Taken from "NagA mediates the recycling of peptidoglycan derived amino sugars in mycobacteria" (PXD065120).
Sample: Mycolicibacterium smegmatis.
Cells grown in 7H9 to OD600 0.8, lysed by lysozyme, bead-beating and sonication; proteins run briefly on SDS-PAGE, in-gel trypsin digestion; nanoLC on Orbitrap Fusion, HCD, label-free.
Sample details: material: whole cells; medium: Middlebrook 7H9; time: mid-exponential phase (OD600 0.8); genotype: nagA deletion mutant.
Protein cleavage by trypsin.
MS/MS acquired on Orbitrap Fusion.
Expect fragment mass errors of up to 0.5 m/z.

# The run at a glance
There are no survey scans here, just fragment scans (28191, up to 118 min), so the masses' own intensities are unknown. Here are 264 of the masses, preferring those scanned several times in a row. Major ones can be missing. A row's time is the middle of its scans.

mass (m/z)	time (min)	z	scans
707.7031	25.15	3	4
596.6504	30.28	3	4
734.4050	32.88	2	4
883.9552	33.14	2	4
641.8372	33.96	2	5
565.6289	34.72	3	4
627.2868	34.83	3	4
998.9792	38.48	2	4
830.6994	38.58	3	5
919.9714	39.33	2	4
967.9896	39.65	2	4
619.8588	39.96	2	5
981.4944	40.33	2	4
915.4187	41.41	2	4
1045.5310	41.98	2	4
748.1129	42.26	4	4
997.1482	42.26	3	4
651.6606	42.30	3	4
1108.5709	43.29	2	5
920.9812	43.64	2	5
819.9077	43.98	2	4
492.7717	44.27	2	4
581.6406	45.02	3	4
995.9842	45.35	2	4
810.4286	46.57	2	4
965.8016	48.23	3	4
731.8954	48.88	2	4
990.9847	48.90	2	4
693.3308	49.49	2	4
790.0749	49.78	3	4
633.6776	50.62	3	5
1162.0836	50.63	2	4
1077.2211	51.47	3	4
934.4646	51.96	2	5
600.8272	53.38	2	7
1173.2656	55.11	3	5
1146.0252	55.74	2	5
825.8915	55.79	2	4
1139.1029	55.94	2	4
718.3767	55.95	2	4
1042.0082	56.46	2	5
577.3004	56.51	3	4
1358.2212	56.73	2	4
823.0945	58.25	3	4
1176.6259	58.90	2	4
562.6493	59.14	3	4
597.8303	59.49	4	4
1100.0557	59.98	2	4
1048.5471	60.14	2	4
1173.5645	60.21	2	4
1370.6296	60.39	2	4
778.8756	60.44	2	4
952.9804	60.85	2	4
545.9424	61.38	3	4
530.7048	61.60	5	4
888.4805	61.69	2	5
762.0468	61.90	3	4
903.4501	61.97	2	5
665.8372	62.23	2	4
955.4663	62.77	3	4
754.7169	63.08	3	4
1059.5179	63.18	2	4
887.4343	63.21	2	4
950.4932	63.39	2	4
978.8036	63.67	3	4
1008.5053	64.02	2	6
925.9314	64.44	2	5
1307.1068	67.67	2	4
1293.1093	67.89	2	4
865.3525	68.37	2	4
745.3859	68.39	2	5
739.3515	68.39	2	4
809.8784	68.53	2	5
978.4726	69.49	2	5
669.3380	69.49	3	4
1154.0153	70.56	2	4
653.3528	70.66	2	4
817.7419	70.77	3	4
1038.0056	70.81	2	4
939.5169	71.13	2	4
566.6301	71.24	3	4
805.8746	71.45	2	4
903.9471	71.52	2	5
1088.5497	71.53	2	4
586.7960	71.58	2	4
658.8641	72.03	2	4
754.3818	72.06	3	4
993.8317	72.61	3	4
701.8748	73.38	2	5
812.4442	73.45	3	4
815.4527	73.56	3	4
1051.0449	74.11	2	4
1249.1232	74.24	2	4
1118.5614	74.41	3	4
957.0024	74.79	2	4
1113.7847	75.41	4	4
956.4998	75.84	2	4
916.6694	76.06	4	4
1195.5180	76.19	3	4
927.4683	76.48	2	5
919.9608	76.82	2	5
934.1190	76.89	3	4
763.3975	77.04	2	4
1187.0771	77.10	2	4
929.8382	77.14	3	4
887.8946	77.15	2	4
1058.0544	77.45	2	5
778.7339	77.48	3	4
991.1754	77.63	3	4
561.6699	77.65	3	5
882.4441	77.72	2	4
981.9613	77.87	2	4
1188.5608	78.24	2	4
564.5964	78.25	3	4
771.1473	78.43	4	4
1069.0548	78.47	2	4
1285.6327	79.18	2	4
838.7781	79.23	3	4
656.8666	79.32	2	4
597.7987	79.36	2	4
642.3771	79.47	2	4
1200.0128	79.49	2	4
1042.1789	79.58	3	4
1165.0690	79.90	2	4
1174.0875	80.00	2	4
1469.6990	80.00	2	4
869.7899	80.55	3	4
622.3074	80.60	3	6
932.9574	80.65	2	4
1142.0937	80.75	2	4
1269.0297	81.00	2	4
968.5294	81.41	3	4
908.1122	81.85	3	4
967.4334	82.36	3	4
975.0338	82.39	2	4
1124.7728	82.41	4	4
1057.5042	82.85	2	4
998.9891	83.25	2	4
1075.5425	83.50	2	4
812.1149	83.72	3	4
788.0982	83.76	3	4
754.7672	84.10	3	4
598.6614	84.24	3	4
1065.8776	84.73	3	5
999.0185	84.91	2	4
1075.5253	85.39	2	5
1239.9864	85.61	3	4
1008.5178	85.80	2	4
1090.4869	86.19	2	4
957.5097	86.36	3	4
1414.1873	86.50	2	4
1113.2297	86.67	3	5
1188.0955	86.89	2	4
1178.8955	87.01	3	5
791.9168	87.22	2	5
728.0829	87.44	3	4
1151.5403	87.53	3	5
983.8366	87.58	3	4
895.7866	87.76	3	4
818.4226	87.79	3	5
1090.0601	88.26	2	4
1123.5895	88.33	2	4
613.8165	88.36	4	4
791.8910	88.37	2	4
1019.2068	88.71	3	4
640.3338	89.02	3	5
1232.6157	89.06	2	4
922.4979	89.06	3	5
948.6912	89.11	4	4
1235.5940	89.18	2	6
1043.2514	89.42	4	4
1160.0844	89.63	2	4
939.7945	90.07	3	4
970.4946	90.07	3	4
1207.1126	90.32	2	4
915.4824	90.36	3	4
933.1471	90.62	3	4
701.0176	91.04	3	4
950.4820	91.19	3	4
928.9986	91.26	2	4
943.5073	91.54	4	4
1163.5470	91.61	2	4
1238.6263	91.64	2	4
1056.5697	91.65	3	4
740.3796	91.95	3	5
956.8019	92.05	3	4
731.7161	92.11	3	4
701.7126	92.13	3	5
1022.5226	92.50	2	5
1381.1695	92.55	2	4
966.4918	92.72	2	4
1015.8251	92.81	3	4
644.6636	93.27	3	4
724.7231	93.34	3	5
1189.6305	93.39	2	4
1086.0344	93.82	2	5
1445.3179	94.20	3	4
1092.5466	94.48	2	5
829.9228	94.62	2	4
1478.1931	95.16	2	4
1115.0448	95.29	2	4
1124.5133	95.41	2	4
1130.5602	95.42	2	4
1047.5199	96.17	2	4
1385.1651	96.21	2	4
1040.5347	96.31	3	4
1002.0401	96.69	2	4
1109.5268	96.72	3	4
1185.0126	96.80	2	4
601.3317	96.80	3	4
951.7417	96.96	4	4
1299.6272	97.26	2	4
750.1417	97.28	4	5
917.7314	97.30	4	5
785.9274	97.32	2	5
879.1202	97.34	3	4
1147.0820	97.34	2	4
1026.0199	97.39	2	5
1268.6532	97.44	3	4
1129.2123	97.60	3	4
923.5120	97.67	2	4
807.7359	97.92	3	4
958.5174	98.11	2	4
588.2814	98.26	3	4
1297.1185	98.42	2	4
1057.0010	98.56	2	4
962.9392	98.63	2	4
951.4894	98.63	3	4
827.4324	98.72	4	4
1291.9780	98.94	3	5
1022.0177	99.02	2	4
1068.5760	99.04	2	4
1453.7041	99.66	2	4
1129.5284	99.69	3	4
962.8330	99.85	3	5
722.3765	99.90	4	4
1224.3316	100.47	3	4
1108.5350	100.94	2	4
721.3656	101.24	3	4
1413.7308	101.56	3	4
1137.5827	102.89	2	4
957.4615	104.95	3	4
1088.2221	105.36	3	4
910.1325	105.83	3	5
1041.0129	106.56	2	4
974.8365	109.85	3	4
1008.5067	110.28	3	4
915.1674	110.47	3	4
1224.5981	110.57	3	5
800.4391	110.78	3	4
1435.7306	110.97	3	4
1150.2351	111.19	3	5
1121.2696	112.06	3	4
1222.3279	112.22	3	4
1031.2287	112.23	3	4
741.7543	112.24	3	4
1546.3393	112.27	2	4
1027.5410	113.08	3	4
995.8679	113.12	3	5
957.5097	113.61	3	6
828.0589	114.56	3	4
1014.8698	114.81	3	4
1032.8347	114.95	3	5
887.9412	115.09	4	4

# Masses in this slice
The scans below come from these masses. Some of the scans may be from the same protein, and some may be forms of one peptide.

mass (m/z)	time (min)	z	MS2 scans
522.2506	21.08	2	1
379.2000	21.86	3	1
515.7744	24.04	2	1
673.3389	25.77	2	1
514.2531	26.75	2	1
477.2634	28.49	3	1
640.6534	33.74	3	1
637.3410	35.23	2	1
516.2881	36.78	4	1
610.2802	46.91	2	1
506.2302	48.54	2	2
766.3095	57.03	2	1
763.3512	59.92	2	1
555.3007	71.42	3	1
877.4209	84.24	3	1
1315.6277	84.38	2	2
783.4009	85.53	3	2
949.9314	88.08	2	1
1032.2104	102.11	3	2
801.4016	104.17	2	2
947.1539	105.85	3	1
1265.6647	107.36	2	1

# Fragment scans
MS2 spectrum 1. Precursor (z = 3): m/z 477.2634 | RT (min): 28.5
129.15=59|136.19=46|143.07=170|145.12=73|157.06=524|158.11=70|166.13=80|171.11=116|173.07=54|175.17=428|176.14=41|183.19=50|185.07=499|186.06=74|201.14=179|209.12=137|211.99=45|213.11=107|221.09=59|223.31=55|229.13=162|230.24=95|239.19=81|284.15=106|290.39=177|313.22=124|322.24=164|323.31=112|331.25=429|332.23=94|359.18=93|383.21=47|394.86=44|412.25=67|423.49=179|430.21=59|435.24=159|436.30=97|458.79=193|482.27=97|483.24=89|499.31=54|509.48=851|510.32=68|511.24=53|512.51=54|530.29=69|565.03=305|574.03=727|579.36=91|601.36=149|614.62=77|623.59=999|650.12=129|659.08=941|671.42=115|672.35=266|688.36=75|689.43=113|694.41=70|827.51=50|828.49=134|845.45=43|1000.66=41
Identified fragments: 175.17 is y1+, 331.25 is y2+, 166.13 is y2++, 689.43 is y6+, 394.86 is y7++, 845.45 is y8+, 423.49 is y8++, 458.79 is y9++, 509.48 is y10++, 574.03 is y11++, 623.59 is y12++, 659.08 is y13++, 185.07 is b2+, 284.15 is b3+, 530.29 is y4-NH3+, 601.36 is y5-NH3+, 671.42 is y6-H2O+, 672.35 is y6-NH3+, 827.51 is y8-H2O+, 828.49 is y8-NH3+, 565.03 is y11-H2O++, 650.12 is y13-H2O++, 157.06 is a2+ or y1-H2O+
Interpretation: IAVETAGVAATDRR (0.99)
Protein: Putative S-adenosyl-L-methionine-dependent methyltransferase MSMEG_0095/MSMEI_0092 (MSMEG_0095, A0QNM2)

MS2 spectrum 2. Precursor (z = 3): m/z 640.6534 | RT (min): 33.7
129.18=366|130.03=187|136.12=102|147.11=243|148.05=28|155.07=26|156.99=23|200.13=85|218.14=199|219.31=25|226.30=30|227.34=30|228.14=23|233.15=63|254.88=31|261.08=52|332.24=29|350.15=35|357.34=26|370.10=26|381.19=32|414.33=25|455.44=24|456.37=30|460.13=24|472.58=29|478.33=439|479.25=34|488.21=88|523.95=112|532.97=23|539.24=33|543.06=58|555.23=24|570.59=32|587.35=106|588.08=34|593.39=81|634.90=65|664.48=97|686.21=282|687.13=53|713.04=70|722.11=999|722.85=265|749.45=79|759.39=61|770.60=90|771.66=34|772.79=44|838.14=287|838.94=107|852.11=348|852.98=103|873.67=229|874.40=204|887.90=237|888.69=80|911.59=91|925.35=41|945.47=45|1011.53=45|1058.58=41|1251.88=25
Identified fragments: 147.11 is y1+, 218.14 is y2+, 381.19 is y3+, 478.33 is y4+, 593.39 is y5+, 749.45 is y6+, 523.95 is y9++, 488.21 is b5+, 759.39 is b7+, 874.40 is b8+, 945.47 is b9+, 1058.58 is b10+, 664.48 is b12++, 722.11 is b13++, 770.60 is b14++, 852.11 is b15++, 200.13 is y2-H2O+, 129.18 is b2+ or y1-H2O+, 136.12 is imm. Y, 479.25 is y4+ isotope
Interpretation: AGETERDDALIRDPYAK (0.99)
Protein: Putative S-adenosyl-L-methionine-dependent methyltransferase MSMEG_0095/MSMEI_0092 (MSMEG_0095, A0QNM2)

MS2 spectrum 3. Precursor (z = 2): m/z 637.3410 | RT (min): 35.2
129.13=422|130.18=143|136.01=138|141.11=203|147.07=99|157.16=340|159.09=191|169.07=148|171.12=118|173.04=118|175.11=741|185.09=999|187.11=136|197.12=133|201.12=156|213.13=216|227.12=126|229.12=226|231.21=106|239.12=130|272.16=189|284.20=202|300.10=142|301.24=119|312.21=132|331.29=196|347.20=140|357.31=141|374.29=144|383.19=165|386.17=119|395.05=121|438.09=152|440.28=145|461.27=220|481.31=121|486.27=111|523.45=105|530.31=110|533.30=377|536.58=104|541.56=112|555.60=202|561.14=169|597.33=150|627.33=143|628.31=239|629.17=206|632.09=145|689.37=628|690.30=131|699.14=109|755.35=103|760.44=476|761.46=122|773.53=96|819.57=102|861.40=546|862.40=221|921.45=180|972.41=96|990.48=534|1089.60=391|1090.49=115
Compared with scan 1, this peptide measures about 156.10 Da lighter. The peaks in common include scan 1's b2+, b3+ and y1+. Shifted by that mass: that scan's y6+ to 533.30 (y5+ here), y8+ to 689.37 (y7+ here).
Identified fragments: 175.11 is y1+, 533.30 is y5+, 689.37 is y7+, 760.44 is y8+, 861.40 is y9+, 990.48 is y10+, 1089.60 is y11+, 185.09 is b2+, 284.20 is b3+, 272.16 is y2-H2O+, 157.16 is a2+, 486.27 is a5+, 628.31 is p-H2O++, 690.30 is y7+ isotope, 761.46 is y8+ isotope, 862.40 is y9+ isotope, 1090.49 is y11+ isotope
Interpretation: IAVETAGVAATDR (0.99)
Protein: Putative S-adenosyl-L-methionine-dependent methyltransferase MSMEG_0095/MSMEI_0092 (MSMEG_0095, A0QNM2)

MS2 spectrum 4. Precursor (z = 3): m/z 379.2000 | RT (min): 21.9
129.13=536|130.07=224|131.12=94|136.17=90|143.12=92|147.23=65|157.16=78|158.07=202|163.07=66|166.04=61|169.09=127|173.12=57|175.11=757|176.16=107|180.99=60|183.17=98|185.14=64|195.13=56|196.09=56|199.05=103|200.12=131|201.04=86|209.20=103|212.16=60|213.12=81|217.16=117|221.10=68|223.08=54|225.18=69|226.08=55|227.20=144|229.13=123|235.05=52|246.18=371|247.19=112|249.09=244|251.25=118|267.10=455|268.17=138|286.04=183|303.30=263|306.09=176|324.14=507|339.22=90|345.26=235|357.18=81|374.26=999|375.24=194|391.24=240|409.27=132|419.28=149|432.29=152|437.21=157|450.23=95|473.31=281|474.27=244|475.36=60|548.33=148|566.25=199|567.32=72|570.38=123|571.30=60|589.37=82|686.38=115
Identified fragments: 175.11 is y1+, 303.30 is y2+, 374.26 is y3+, 473.31 is y4+, 570.38 is y5+, 267.10 is b2+, 324.14 is b3+, 437.21 is b4+, 566.25 is b5+, 157.16 is y1-H2O+, 158.07 is y1-NH3+, 357.18 is y3-NH3+, 249.09 is b2-H2O+, 306.09 is b3-H2O+, 409.27 is a4+, 375.24 is y3+ isotope, 567.32 is b5+ isotope, 571.30 is y5+ isotope
Interpretation: EHGIEPVAQR (0.99)
Protein: Putative S-adenosyl-L-methionine-dependent methyltransferase MSMEG_0095/MSMEI_0092 (MSMEG_0095, A0QNM2)

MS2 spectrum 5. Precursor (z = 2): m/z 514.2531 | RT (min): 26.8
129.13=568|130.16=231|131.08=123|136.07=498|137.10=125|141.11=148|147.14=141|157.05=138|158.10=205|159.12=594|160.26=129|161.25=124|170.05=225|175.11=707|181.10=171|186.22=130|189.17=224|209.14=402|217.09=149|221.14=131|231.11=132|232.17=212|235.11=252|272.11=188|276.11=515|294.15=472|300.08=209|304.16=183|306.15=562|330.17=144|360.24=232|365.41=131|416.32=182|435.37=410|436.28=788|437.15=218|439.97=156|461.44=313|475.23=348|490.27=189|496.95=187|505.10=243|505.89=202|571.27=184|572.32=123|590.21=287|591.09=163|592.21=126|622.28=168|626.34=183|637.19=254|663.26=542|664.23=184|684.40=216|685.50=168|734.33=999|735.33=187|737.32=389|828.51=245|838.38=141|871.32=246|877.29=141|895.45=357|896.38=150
Identified fragments: 175.11 is y1+, 306.15 is y2+, 435.37 is y3+, 663.26 is y5+, 734.33 is y6+, 871.32 is y7+, 436.28 is y7++, 157.05 is b2+, 294.15 is b3+, 158.10 is y1-NH3+, 129.13 is a2+, 276.11 is b3-H2O+ or y4++, 505.10 is p-H2O++, 664.23 is y5+ isotope, 735.33 is y6+ isotope
Interpretation: GVHALDEMR (0.99)
Protein: Putative S-adenosyl-L-methionine-dependent methyltransferase MSMEG_0095/MSMEI_0092 (MSMEG_0095, A0QNM2)

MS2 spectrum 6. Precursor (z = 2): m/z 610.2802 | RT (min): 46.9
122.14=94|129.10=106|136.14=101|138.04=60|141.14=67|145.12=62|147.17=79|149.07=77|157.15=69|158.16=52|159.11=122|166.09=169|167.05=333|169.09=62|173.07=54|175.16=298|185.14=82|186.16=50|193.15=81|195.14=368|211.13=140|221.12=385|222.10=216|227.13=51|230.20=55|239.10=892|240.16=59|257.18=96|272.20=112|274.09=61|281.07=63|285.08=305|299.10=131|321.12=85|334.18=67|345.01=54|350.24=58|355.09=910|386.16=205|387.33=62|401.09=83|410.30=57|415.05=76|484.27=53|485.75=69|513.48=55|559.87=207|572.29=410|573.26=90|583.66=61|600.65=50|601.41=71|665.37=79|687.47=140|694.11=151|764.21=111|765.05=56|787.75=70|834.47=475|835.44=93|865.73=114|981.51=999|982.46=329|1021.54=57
Identified fragments: 175.16 is y1+, 572.29 is y4+, 687.47 is y5+, 834.47 is y6+, 981.51 is y7+, 559.87 is y8++, 239.10 is b2+, 386.16 is b3+, 157.15 is y1-H2O+, 321.12 is y2-NH3+, 484.27 is y3-NH3+, 221.12 is b2-H2O+, 211.13 is a2+, 601.41 is p-H2O++, 136.14 is imm. Y, 387.33 is b3+ isotope, 573.26 is y4+ isotope, 835.44 is y6+ isotope, 982.46 is y7+ isotope
Interpretation: THFFDAYYR (0.99)
Protein: Putative S-adenosyl-L-methionine-dependent methyltransferase MSMEG_0095/MSMEI_0092 (MSMEG_0095, A0QNM2)

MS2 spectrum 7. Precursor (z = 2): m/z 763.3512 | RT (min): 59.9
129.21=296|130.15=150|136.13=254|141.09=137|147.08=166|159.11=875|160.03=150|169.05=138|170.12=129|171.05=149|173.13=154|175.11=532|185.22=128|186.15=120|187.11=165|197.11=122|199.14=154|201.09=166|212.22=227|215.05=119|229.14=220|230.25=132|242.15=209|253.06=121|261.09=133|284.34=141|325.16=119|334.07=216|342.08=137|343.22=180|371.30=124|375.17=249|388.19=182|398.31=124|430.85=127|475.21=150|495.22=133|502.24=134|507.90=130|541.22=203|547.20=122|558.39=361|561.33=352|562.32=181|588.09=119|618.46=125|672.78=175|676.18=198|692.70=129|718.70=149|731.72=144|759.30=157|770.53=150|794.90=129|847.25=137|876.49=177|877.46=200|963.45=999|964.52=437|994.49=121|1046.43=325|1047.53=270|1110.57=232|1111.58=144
Identified fragments: 175.11 is y1+, 375.17 is y3+, 561.33 is y5+, 876.49 is y8+, 963.45 is y9+, 1110.57 is y10+, 141.09 is b2-H2O+, 388.19 is a4+, 964.52 is y9+ isotope, 1111.58 is y10+ isotope
Interpretation: GTAWM(+15.99)SLSDSVAER (0.99)
Protein: Aminotransferase class V (MSMEI_0952, I7FXD8)

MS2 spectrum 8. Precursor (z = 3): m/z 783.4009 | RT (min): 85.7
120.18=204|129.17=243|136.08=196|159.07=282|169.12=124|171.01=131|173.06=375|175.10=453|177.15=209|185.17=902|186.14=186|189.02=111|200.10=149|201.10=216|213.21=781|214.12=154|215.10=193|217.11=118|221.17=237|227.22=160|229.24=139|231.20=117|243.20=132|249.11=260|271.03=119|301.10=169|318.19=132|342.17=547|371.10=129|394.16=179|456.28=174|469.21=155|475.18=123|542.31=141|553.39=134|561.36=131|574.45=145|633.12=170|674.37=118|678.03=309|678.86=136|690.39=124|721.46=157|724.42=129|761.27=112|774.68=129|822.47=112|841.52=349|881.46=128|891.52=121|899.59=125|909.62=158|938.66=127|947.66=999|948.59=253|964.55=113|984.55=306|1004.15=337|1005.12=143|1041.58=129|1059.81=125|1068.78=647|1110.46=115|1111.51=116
Identified fragments: 175.10 is y1+, 475.18 is y4+, 574.45 is y5+, 721.46 is y6+, 822.47 is y7+, 909.62 is y8+, 678.03 is y12++, 841.52 is y15++, 947.66 is y17++, 1004.15 is y18++, 1068.78 is y19++, 213.21 is b2+, 342.17 is b3+, 891.52 is y8-H2O+, 185.17 is a2+, 120.18 is imm. F
Interpretation: LVELPDDPDRAAFSTFVTAQR (0.99)
Protein: Putative S-adenosyl-L-methionine-dependent methyltransferase MSMEG_0095/MSMEI_0092 (MSMEG_0095, A0QNM2)

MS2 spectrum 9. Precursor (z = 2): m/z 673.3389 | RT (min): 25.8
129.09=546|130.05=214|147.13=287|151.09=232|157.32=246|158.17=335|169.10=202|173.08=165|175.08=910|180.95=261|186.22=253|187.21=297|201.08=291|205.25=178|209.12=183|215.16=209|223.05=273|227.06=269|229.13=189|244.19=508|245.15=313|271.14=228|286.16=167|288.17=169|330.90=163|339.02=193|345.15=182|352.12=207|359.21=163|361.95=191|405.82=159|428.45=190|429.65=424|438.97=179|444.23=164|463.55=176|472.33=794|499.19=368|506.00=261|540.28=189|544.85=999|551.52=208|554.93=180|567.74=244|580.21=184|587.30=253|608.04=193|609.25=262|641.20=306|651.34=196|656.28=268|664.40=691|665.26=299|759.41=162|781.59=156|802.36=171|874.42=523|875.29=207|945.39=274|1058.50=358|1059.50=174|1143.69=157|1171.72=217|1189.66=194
Against scan 2, this peptide measures about 574.28 Da lighter. The peaks in common include that scan's b7+, b8+, b9+ and b10+. Shifted by that mass: that scan's y6+ to 175.08 (y1+ here).
Identified fragments: 175.08 is y1+, 288.17 is y2+, 472.33 is y4+, 587.30 is y5+, 429.65 is y7++, 544.85 is y9++, 129.09 is b2+, 359.21 is b4+, 759.41 is b7+, 874.42 is b8+, 945.39 is b9+, 1058.50 is b10+, 271.14 is y2-NH3+, 664.40 is p-H2O++, 875.29 is b8+ isotope, 1059.50 is b10+ isotope
Interpretation: AGETERDDALIR (0.99)
Protein: Putative S-adenosyl-L-methionine-dependent methyltransferase MSMEG_0095/MSMEI_0092 (MSMEG_0095, A0QNM2)

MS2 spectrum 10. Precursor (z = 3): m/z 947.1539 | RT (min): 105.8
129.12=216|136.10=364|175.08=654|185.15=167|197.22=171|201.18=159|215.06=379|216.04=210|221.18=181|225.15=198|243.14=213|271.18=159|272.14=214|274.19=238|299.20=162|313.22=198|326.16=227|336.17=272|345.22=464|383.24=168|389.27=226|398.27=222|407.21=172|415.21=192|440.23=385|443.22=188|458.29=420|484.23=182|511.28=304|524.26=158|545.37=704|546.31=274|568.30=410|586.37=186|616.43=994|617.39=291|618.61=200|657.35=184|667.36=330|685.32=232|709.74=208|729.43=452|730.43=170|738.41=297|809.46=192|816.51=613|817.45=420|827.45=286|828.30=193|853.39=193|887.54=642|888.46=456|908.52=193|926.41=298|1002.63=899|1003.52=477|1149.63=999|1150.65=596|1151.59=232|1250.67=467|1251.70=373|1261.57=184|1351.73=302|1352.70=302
Identified fragments: 175.08 is y1+, 274.19 is y2+, 345.22 is y3+, 458.29 is y4+, 545.37 is y5+, 616.43 is y6+, 729.43 is y7+, 816.51 is y8+, 887.54 is y9+, 1002.63 is y10+, 1149.63 is y11+, 1250.67 is y12+, 1351.73 is y13+, 243.14 is b2+, 201.18 is b4++, 586.37 is b7+, 685.32 is b8+, 827.45 is b10+, 926.41 is b11+, 1261.57 is b14+, 709.74 is b16++, 225.15 is b2-H2O+, 326.16 is b3-H2O+, 383.24 is b4-H2O+, 511.28 is b6-H2O+, 568.30 is b7-H2O+, 667.36 is b8-H2O+, 738.41 is b9-H2O+, 908.52 is b11-H2O+, 215.06 is a2+, 657.35 is a8+, 440.23 is b5-H2O+ or y4-H2O+, 809.46 is b10-H2O+ or y17-H2O++, 136.10 is imm. Y, 546.31 is y5+ isotope, 617.39 is y6+ isotope, 730.43 is y7+ isotope, 828.30 is b10+ isotope, 888.46 is y9+ isotope, 1003.52 is y10+ isotope, 1150.65 is y11+ isotope, 1251.70 is y12+ isotope, 1352.70 is y13+ isotope
Interpretation: ELTGGAGVAAVYDGVGATTFDASLASLAVR (0.99)
Protein: Quinone reductase qor (NADPH:quinone reductase) (Zeta-crystallin protein) (MSMEI_3027, I7G8G0)

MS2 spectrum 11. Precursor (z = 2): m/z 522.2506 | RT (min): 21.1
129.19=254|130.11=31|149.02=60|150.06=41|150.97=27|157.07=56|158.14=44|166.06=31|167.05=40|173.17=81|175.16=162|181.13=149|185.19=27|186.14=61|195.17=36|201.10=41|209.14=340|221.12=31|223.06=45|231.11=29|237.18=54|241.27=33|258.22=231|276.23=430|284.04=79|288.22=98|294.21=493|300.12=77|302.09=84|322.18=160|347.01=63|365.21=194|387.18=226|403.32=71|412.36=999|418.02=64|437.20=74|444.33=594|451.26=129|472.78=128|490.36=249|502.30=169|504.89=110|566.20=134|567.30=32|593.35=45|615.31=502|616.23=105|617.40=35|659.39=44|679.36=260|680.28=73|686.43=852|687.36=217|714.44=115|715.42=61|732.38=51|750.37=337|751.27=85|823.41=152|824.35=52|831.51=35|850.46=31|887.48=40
Relative to scan 5, this peptide measures about 15.99 Da heavier. Recurring here: that scan's b3+ and y1+. Moved by the same mass: that scan's y2+ to 322.18, y3+ to 451.26, y5+ to 679.36, y6+ to 750.37, y7+ to 887.48.
Identified fragments: 175.16 is y1+, 322.18 is y2+, 451.26 is y3+, 566.20 is y4+, 679.36 is y5+, 750.37 is y6+, 887.48 is y7+, 444.33 is y7++, 294.21 is b3+, 365.21 is b4+, 593.35 is b6+, 732.38 is y6-H2O+, 276.23 is b3-H2O+, 129.19 is a2+, 567.30 is y4+ isotope, 680.28 is y5+ isotope, 751.27 is y6+ isotope
Interpretation: GVHALDEM(+15.99)R (0.99)
Protein: Putative S-adenosyl-L-methionine-dependent methyltransferase MSMEG_0095/MSMEI_0092 (MSMEG_0095, A0QNM2)

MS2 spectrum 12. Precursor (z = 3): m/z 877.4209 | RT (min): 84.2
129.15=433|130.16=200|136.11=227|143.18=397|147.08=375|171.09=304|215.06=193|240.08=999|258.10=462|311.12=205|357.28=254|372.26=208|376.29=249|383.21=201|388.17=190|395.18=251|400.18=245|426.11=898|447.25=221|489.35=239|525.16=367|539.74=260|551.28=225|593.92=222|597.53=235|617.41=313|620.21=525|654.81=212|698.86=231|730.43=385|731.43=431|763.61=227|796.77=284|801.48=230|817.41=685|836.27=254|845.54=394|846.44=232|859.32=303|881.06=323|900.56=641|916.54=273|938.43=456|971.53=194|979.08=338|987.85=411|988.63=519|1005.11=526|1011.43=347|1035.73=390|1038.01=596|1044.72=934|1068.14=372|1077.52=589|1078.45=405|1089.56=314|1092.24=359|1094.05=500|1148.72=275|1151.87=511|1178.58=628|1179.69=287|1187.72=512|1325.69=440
Identified fragments: 400.18 is y3+, 620.21 is y5+, 836.27 is y7+, 447.25 is y8++, 1077.52 is y10+, 539.74 is y10++, 1178.58 is y11+, 1325.69 is y12+, 881.06 is y16++, 938.43 is y17++, 987.85 is y18++, 1044.72 is y19++, 1094.05 is y20++, 1151.87 is y21++, 258.10 is b2+, 383.21 is y3-NH3+, 240.08 is b2-H2O+, 311.12 is b3-H2O+, 136.11 is imm. Y, 1078.45 is y10+ isotope, 1179.69 is y11+ isotope
Interpretation: EQADVIVDNLAHFTPSGTDGYPQR (0.99)
Protein: Beta-lactamase (MSMEG_6822, A0R788)

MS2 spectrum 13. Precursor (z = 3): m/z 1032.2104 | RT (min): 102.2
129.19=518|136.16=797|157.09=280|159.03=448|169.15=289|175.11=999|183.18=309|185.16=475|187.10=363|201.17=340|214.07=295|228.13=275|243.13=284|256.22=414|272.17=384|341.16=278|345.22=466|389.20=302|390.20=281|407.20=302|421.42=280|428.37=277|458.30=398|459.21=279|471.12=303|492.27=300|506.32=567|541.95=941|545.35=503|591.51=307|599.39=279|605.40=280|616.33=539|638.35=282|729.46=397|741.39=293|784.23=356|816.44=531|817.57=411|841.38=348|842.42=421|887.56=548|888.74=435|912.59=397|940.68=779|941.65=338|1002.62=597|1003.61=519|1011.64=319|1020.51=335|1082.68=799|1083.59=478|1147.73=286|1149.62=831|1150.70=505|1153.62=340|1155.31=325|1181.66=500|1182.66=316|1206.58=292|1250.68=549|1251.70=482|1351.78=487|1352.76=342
Compared with scan 10, the neutral mass is about 255.17 Da heavier. Recurring here: that scan's y6+, y7+, y8+, y9+, y10+, y11+, y12+ and y13+. Moved by the same mass: scan 10's b7+ to 841.38 (b9+ here), b10+ to 1082.68 (b12+ here), b11+ to 1181.66 (b13+ here).
Identified fragments: 175.11 is y1+, 345.22 is y3+, 458.30 is y4+, 545.35 is y5+, 616.33 is y6+, 729.46 is y7+, 816.44 is y8+, 887.56 is y9+, 1002.62 is y10+, 1149.62 is y11+, 1250.68 is y12+, 1351.78 is y13+, 256.22 is b2+, 599.39 is b5+, 841.38 is b9+, 421.42 is b9++, 1011.64 is b11+, 506.32 is b11++, 1082.68 is b12+, 541.95 is b12++, 1181.66 is b13+, 591.51 is b13++, 157.09 is y1-H2O+, 638.35 is b6-H2O+, 228.13 is a2+, 136.16 is imm. Y, 1083.59 is b12+ isotope, 1150.70 is y11+ isotope, 1182.66 is b13+ isotope, 1251.70 is y12+ isotope, 1352.76 is y13+ isotope
Interpretation: VRELTGGAGVAAVYDGVGATTFDASLASLAVR (0.99)
Protein: Quinone reductase qor (NADPH:quinone reductase) (Zeta-crystallin protein) (MSMEI_3027, I7G8G0)

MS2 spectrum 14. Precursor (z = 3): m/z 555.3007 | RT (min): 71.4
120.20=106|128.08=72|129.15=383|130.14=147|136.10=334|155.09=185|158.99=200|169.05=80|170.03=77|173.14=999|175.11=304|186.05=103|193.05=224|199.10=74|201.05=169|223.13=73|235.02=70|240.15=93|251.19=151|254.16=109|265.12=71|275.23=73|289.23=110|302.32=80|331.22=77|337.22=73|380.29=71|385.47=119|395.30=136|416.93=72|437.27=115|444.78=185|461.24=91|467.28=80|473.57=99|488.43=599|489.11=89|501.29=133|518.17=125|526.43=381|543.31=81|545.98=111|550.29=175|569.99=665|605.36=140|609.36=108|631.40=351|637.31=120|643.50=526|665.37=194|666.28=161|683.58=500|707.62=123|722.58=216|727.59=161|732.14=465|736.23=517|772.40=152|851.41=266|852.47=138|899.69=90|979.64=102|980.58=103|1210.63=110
Identified fragments: 175.11 is y1+, 437.27 is y3+, 550.29 is y4+, 665.37 is y5+, 851.41 is y6+, 979.64 is y7+, 683.58 is y11++, 732.14 is y12++, 488.43 is y12+++, 201.05 is b2+, 545.98 is y8-H2O++, 337.22 is b4-H2O+, 173.14 is a2+, 136.10 is imm. Y, 158.99 is imm. W, 852.47 is y6+ isotope
Interpretation: SIPGVTEKWDLYVR with an M+1 precursor (0.90)
Protein: Lysine--tRNA ligase (lysS, A0R577)

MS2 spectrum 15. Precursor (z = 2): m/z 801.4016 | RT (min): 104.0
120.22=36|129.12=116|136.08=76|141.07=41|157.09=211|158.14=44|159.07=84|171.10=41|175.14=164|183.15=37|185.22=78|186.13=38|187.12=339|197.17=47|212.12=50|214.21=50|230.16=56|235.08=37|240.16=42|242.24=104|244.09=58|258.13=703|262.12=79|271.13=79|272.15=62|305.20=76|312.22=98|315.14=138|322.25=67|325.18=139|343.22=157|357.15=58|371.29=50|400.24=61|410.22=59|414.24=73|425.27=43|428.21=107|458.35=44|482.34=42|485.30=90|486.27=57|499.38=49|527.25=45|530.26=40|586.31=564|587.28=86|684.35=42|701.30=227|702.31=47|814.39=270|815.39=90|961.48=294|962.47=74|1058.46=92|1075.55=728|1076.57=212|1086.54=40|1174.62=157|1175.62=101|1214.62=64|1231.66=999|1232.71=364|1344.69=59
Identified fragments: 175.14 is y1+, 322.25 is y2+, 485.30 is y3+, 586.31 is y4+, 701.30 is y5+, 814.39 is y6+, 961.48 is y7+, 1075.55 is y8+, 1174.62 is y9+, 1231.66 is y10+, 1344.69 is y11+, 187.12 is b2+, 258.13 is b3+, 371.29 is b4+, 428.21 is b5+, 527.25 is b6+, 157.09 is y1-H2O+, 305.20 is y2-NH3+, 684.35 is y5-NH3+, 1058.46 is y8-NH3+, 1214.62 is y10-NH3+, 240.16 is b3-H2O+, 410.22 is b5-H2O+, 159.07 is a2+, 230.16 is a3+, 343.22 is a4+, 400.24 is a5+, 499.38 is a6+, 120.22 is imm. F, 136.08 is imm. Y, 587.28 is y4+ isotope, 702.31 is y5+ isotope, 815.39 is y6+ isotope, 962.47 is y7+ isotope, 1076.57 is y8+ isotope, 1175.62 is y9+ isotope, 1232.71 is y10+ isotope
Interpretation: ADAIGVNFIDTYFR (0.99)
Protein: Quinone reductase qor (NADPH:quinone reductase) (Zeta-crystallin protein) (MSMEI_3027, I7G8G0)

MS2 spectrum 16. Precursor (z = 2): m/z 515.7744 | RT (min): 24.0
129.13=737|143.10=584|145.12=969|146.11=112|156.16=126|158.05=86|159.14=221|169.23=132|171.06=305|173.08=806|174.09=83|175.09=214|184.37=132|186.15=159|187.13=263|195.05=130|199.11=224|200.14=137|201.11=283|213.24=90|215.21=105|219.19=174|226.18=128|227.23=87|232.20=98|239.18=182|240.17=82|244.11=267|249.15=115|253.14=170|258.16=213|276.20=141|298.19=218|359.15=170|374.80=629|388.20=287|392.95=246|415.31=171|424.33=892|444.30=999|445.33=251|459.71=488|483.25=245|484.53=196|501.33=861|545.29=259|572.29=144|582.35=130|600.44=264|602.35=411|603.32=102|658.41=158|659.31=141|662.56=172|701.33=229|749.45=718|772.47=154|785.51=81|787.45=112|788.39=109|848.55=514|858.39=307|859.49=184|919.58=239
Identified fragments: 276.20 is y2+, 444.30 is y4+, 545.29 is y5+, 658.41 is y6+, 787.45 is y7+, 858.39 is y8+, 173.08 is b2+, 244.11 is b3+, 129.13 is y1-H2O+, 258.16 is y2-H2O+, 226.18 is b3-H2O+, 145.12 is a2+, 445.33 is y4+ isotope, 859.49 is y8+ isotope
Interpretation: TAAELTPAEK (0.99)
Protein: dITP/XTP pyrophosphatase (MSMEI_4773, I7GD46)

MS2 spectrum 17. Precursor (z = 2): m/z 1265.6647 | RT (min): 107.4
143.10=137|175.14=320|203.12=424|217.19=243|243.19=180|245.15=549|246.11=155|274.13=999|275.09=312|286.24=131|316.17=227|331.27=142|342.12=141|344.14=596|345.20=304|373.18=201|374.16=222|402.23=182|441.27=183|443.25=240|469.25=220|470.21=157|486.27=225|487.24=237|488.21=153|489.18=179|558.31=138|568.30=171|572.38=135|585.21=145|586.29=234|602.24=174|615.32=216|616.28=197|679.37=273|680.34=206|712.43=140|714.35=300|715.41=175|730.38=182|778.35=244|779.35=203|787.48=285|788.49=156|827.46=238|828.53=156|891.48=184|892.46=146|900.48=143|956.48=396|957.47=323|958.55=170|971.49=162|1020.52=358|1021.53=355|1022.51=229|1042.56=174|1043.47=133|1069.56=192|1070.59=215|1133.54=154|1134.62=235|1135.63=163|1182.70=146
Identified fragments: 331.27 is y3+, 402.23 is y4+, 730.38 is y7+, 787.48 is y8+, 900.48 is y9+, 971.49 is y10+, 1042.56 is y11+, 243.19 is b2+, 487.24 is b4+, 586.29 is b5+, 712.43 is y7-H2O+, 469.25 is b4-H2O+, 568.30 is b5-H2O+, 558.31 is a5+, 714.35 is a7+, 788.49 is y8+ isotope
Interpretation: ELPFVVGTEVC(+57.02)GTVAAIGNDVAALK (0.90)
Protein: Quinone reductase qor (NADPH:quinone reductase) (Zeta-crystallin protein) (MSMEI_3027, I7G8G0)

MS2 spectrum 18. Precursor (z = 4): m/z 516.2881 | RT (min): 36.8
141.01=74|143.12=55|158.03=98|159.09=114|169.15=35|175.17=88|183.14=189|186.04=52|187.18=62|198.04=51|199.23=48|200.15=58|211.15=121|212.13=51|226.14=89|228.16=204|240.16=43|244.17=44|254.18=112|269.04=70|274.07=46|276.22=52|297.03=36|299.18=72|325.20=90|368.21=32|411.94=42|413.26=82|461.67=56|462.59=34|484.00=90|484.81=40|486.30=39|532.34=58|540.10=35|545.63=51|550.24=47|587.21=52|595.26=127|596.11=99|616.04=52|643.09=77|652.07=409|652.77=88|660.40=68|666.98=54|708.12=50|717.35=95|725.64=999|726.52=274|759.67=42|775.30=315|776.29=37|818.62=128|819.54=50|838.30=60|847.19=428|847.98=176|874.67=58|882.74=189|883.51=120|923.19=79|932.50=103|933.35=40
Identified fragments: 175.17 is y1+, 276.22 is y2+, 413.26 is y3+, 550.24 is y4+, 932.50 is y8+, 652.07 is y11++, 725.64 is y12++, 484.00 is y12+++, 775.30 is y13++, 818.62 is y14++, 847.19 is y15++, 882.74 is y16++, 228.16 is b2+, 299.18 is b3+, 158.03 is y1-NH3+, 532.34 is y4-H2O+, 211.15 is b2-NH3+, 200.15 is a2+, 595.26 is y10++ or b7-H2O+, 933.35 is y8+ isotope
Interpretation: LNAAGSVFLTRPTLAHHTR (0.99)
Protein: Quinone reductase qor (NADPH:quinone reductase) (Zeta-crystallin protein) (MSMEI_3027, I7G8G0)

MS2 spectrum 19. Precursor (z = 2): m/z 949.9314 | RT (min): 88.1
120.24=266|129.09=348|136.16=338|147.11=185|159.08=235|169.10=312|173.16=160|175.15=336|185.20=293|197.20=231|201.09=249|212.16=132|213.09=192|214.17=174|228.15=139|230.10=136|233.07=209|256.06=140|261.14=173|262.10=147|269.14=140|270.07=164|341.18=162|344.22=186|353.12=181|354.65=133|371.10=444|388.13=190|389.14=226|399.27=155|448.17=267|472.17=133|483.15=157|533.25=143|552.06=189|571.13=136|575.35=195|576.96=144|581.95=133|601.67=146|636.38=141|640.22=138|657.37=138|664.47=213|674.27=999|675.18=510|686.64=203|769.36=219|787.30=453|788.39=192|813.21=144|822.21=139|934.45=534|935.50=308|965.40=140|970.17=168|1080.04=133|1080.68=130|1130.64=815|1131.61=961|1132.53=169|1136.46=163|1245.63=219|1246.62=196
Identified fragments: 175.15 is y1+, 448.17 is y4+, 674.27 is y6+, 787.30 is y7+, 934.45 is y8+, 1130.64 is y10+, 1245.63 is y11+, 173.16 is b2+, 230.10 is b3+, 965.40 is b10+, 212.16 is b3-H2O+, 269.14 is b4-H2O+, 769.36 is b8+ or y7-H2O+, 136.16 is imm. Y, 675.18 is y6+ isotope, 788.39 is y7+ isotope, 935.50 is y8+ isotope, 1246.62 is y11+ isotope
Interpretation: GDGGFGYDPVFLPEGSER (0.99)
Protein: dITP/XTP pyrophosphatase (MSMEI_4773, I7GD46)

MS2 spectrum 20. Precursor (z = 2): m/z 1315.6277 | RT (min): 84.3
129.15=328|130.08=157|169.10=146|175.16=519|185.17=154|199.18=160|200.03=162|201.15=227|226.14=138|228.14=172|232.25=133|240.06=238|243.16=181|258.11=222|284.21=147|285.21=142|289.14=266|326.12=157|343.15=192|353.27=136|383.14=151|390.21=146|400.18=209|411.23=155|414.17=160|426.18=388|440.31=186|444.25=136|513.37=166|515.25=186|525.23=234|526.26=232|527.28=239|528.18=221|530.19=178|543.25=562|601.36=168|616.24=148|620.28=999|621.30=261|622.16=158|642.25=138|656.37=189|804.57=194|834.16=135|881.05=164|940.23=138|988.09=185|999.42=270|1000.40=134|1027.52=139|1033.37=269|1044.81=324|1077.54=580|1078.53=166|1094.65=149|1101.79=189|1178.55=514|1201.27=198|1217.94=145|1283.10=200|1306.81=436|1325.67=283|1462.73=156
The same neutral mass as scan 12, at another charge and at about the same time. Recurring here: scan 12's y3+, y5+, y10+, y11+, y12+, y16++, y18++ and y19++.
Identified fragments: 175.16 is y1+, 400.18 is y3+, 620.28 is y5+, 1077.54 is y10+, 1178.55 is y11+, 1325.67 is y12+, 1462.73 is y13+, 881.05 is y16++, 988.09 is y18++, 1044.81 is y19++, 258.11 is b2+, 444.25 is b4+, 543.25 is b5+, 656.37 is b6+, 240.06 is b2-H2O+, 426.18 is b4-H2O+, 525.23 is b5-H2O+, 515.25 is a5+, 1306.81 is p-H2O++, 621.30 is y5+ isotope, 1078.53 is y10+ isotope
Interpretation: EQADVIVDNLAHFTPSGTDGYPQR (0.99)
Protein: Beta-lactamase (MSMEG_6822, A0R788)

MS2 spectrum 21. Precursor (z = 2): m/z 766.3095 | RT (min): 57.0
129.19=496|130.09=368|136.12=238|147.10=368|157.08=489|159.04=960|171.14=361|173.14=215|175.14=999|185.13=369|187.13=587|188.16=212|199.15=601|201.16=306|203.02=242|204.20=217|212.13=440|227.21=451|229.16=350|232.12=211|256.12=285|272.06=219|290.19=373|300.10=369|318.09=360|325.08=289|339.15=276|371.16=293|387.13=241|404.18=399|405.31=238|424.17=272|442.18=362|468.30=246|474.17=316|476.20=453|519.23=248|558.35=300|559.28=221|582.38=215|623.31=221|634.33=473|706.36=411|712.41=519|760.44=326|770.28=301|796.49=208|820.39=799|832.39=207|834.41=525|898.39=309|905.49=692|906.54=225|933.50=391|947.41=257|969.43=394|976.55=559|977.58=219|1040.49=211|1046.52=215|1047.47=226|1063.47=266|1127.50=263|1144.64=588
Identified fragments: 290.19 is y2+, 476.20 is y3+, 623.31 is y4+, 770.28 is y5+, 898.39 is y6+, 969.43 is y7+, 1040.49 is y8+, 1127.50 is y9+, 634.33 is b7+, 272.06 is b3-H2O+, 387.13 is b4-H2O+, 474.17 is b5-H2O+, 147.10 is a2+, 157.08 is b2-H2O+ or y1-H2O+, 175.14 is y1+ or b2+, 159.04 is imm. W
Interpretation: SSDDSAAQM(+15.99)FWDR (0.99)
Protein: Beta-lactamase (MSMEG_6822, A0R788)

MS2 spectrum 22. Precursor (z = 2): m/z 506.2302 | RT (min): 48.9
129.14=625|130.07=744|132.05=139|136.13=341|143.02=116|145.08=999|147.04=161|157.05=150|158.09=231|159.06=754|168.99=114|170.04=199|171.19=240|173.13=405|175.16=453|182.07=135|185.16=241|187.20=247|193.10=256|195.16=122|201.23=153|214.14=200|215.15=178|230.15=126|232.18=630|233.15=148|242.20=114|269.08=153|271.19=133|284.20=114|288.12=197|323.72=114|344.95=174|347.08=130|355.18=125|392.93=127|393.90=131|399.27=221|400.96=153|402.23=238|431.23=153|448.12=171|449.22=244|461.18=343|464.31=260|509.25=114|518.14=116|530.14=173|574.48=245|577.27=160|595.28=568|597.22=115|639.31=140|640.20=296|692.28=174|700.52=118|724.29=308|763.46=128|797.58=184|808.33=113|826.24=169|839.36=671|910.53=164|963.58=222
Identified fragments: 175.16 is y1+, 448.12 is y3+, 595.28 is y4+, 724.29 is y5+, 839.36 is y6+, 910.53 is y7+, 173.13 is b2+, 288.12 is b3+, 157.05 is y1-H2O+, 158.09 is y1-NH3+, 431.23 is y3-NH3+, 577.27 is y4-H2O+, 145.08 is a2+, 159.06 is imm. W
Interpretation: TADEFSWR (0.99)
Protein: Quinone reductase qor (NADPH:quinone reductase) (Zeta-crystallin protein) (MSMEI_3027, I7G8G0)

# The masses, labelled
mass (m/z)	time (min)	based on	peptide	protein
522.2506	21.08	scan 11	GVHALDEM(+15.99)R	MSMEG_0095
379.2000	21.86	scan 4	EHGIEPVAQR	MSMEG_0095
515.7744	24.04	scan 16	TAAELTPAEK	dITP/XTP pyrophosphatase (I7GD46)
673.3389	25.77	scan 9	AGETERDDALIR	MSMEG_0095
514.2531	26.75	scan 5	GVHALDEMR	MSMEG_0095
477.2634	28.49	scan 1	IAVETAGVAATDRR	MSMEG_0095
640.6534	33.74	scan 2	AGETERDDALIRDPYAK	MSMEG_0095
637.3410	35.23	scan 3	IAVETAGVAATDR	MSMEG_0095
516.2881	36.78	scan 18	LNAAGSVFLTRPTLAHHTR	Quinone reductase qor (NADPH:quinone reductase) (Zeta-crystallin protein) (I7G8G0)
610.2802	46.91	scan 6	THFFDAYYR	MSMEG_0095
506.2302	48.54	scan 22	TADEFSWR	Quinone reductase qor (NADPH:quinone reductase) (Zeta-crystallin protein) (I7G8G0)
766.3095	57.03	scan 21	SSDDSAAQM(+15.99)FWDR	Beta-lactamase (A0R788)
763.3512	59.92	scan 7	GTAWM(+15.99)SLSDSVAER	Aminotransferase class V (I7FXD8)
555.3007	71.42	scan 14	SIPGVTEKWDLYVR with an M+1 precursor	lysS
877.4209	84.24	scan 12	EQADVIVDNLAHFTPSGTDGYPQR	Beta-lactamase (A0R788)
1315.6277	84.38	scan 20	EQADVIVDNLAHFTPSGTDGYPQR	Beta-lactamase (A0R788)
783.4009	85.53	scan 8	LVELPDDPDRAAFSTFVTAQR	MSMEG_0095
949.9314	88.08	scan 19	GDGGFGYDPVFLPEGSER	dITP/XTP pyrophosphatase (I7GD46)
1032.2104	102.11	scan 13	VRELTGGAGVAAVYDGVGATTFDASLASLAVR	Quinone reductase qor (NADPH:quinone reductase) (Zeta-crystallin protein) (I7G8G0)
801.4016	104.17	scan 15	ADAIGVNFIDTYFR	Quinone reductase qor (NADPH:quinone reductase) (Zeta-crystallin protein) (I7G8G0)
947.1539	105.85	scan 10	ELTGGAGVAAVYDGVGATTFDASLASLAVR	Quinone reductase qor (NADPH:quinone reductase) (Zeta-crystallin protein) (I7G8G0)
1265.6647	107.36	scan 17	ELPFVVGTEVC(+57.02)GTVAAIGNDVAALK	Quinone reductase qor (NADPH:quinone reductase) (Zeta-crystallin protein) (I7G8G0)

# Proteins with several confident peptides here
- Scans 1, 2, 3, 4, 5, 6, 8, 9 and 11: 8 peptides of Putative S-adenosyl-L-methionine-dependent methyltransferase MSMEG_0095/MSMEI_0092 (MSMEG_0095, A0QNM2). These scans cover residues 29-45, 90-98, 148-157, 216-229, 277-285 and 290-310 of its 311 residues.
- Scans 10, 13, 15, 17, 18 and 22: 6 peptides of Quinone reductase qor (NADPH:quinone reductase) (Zeta-crystallin protein) (MSMEI_3027, I7G8G0). These scans cover residues 34-47, 54-78, 202-233 and 254-280 of its 326 residues.
- Scans 12, 20 and 21: 2 peptides of Beta-lactamase (MSMEG_6822, A0R788). These scans cover residues 141-153 and 207-230 of its 303 residues.
- Scans 16 and 19: 2 peptides of dITP/XTP pyrophosphatase (MSMEI_4773, I7GD46). These scans cover residues 151-178 of its 200 residues.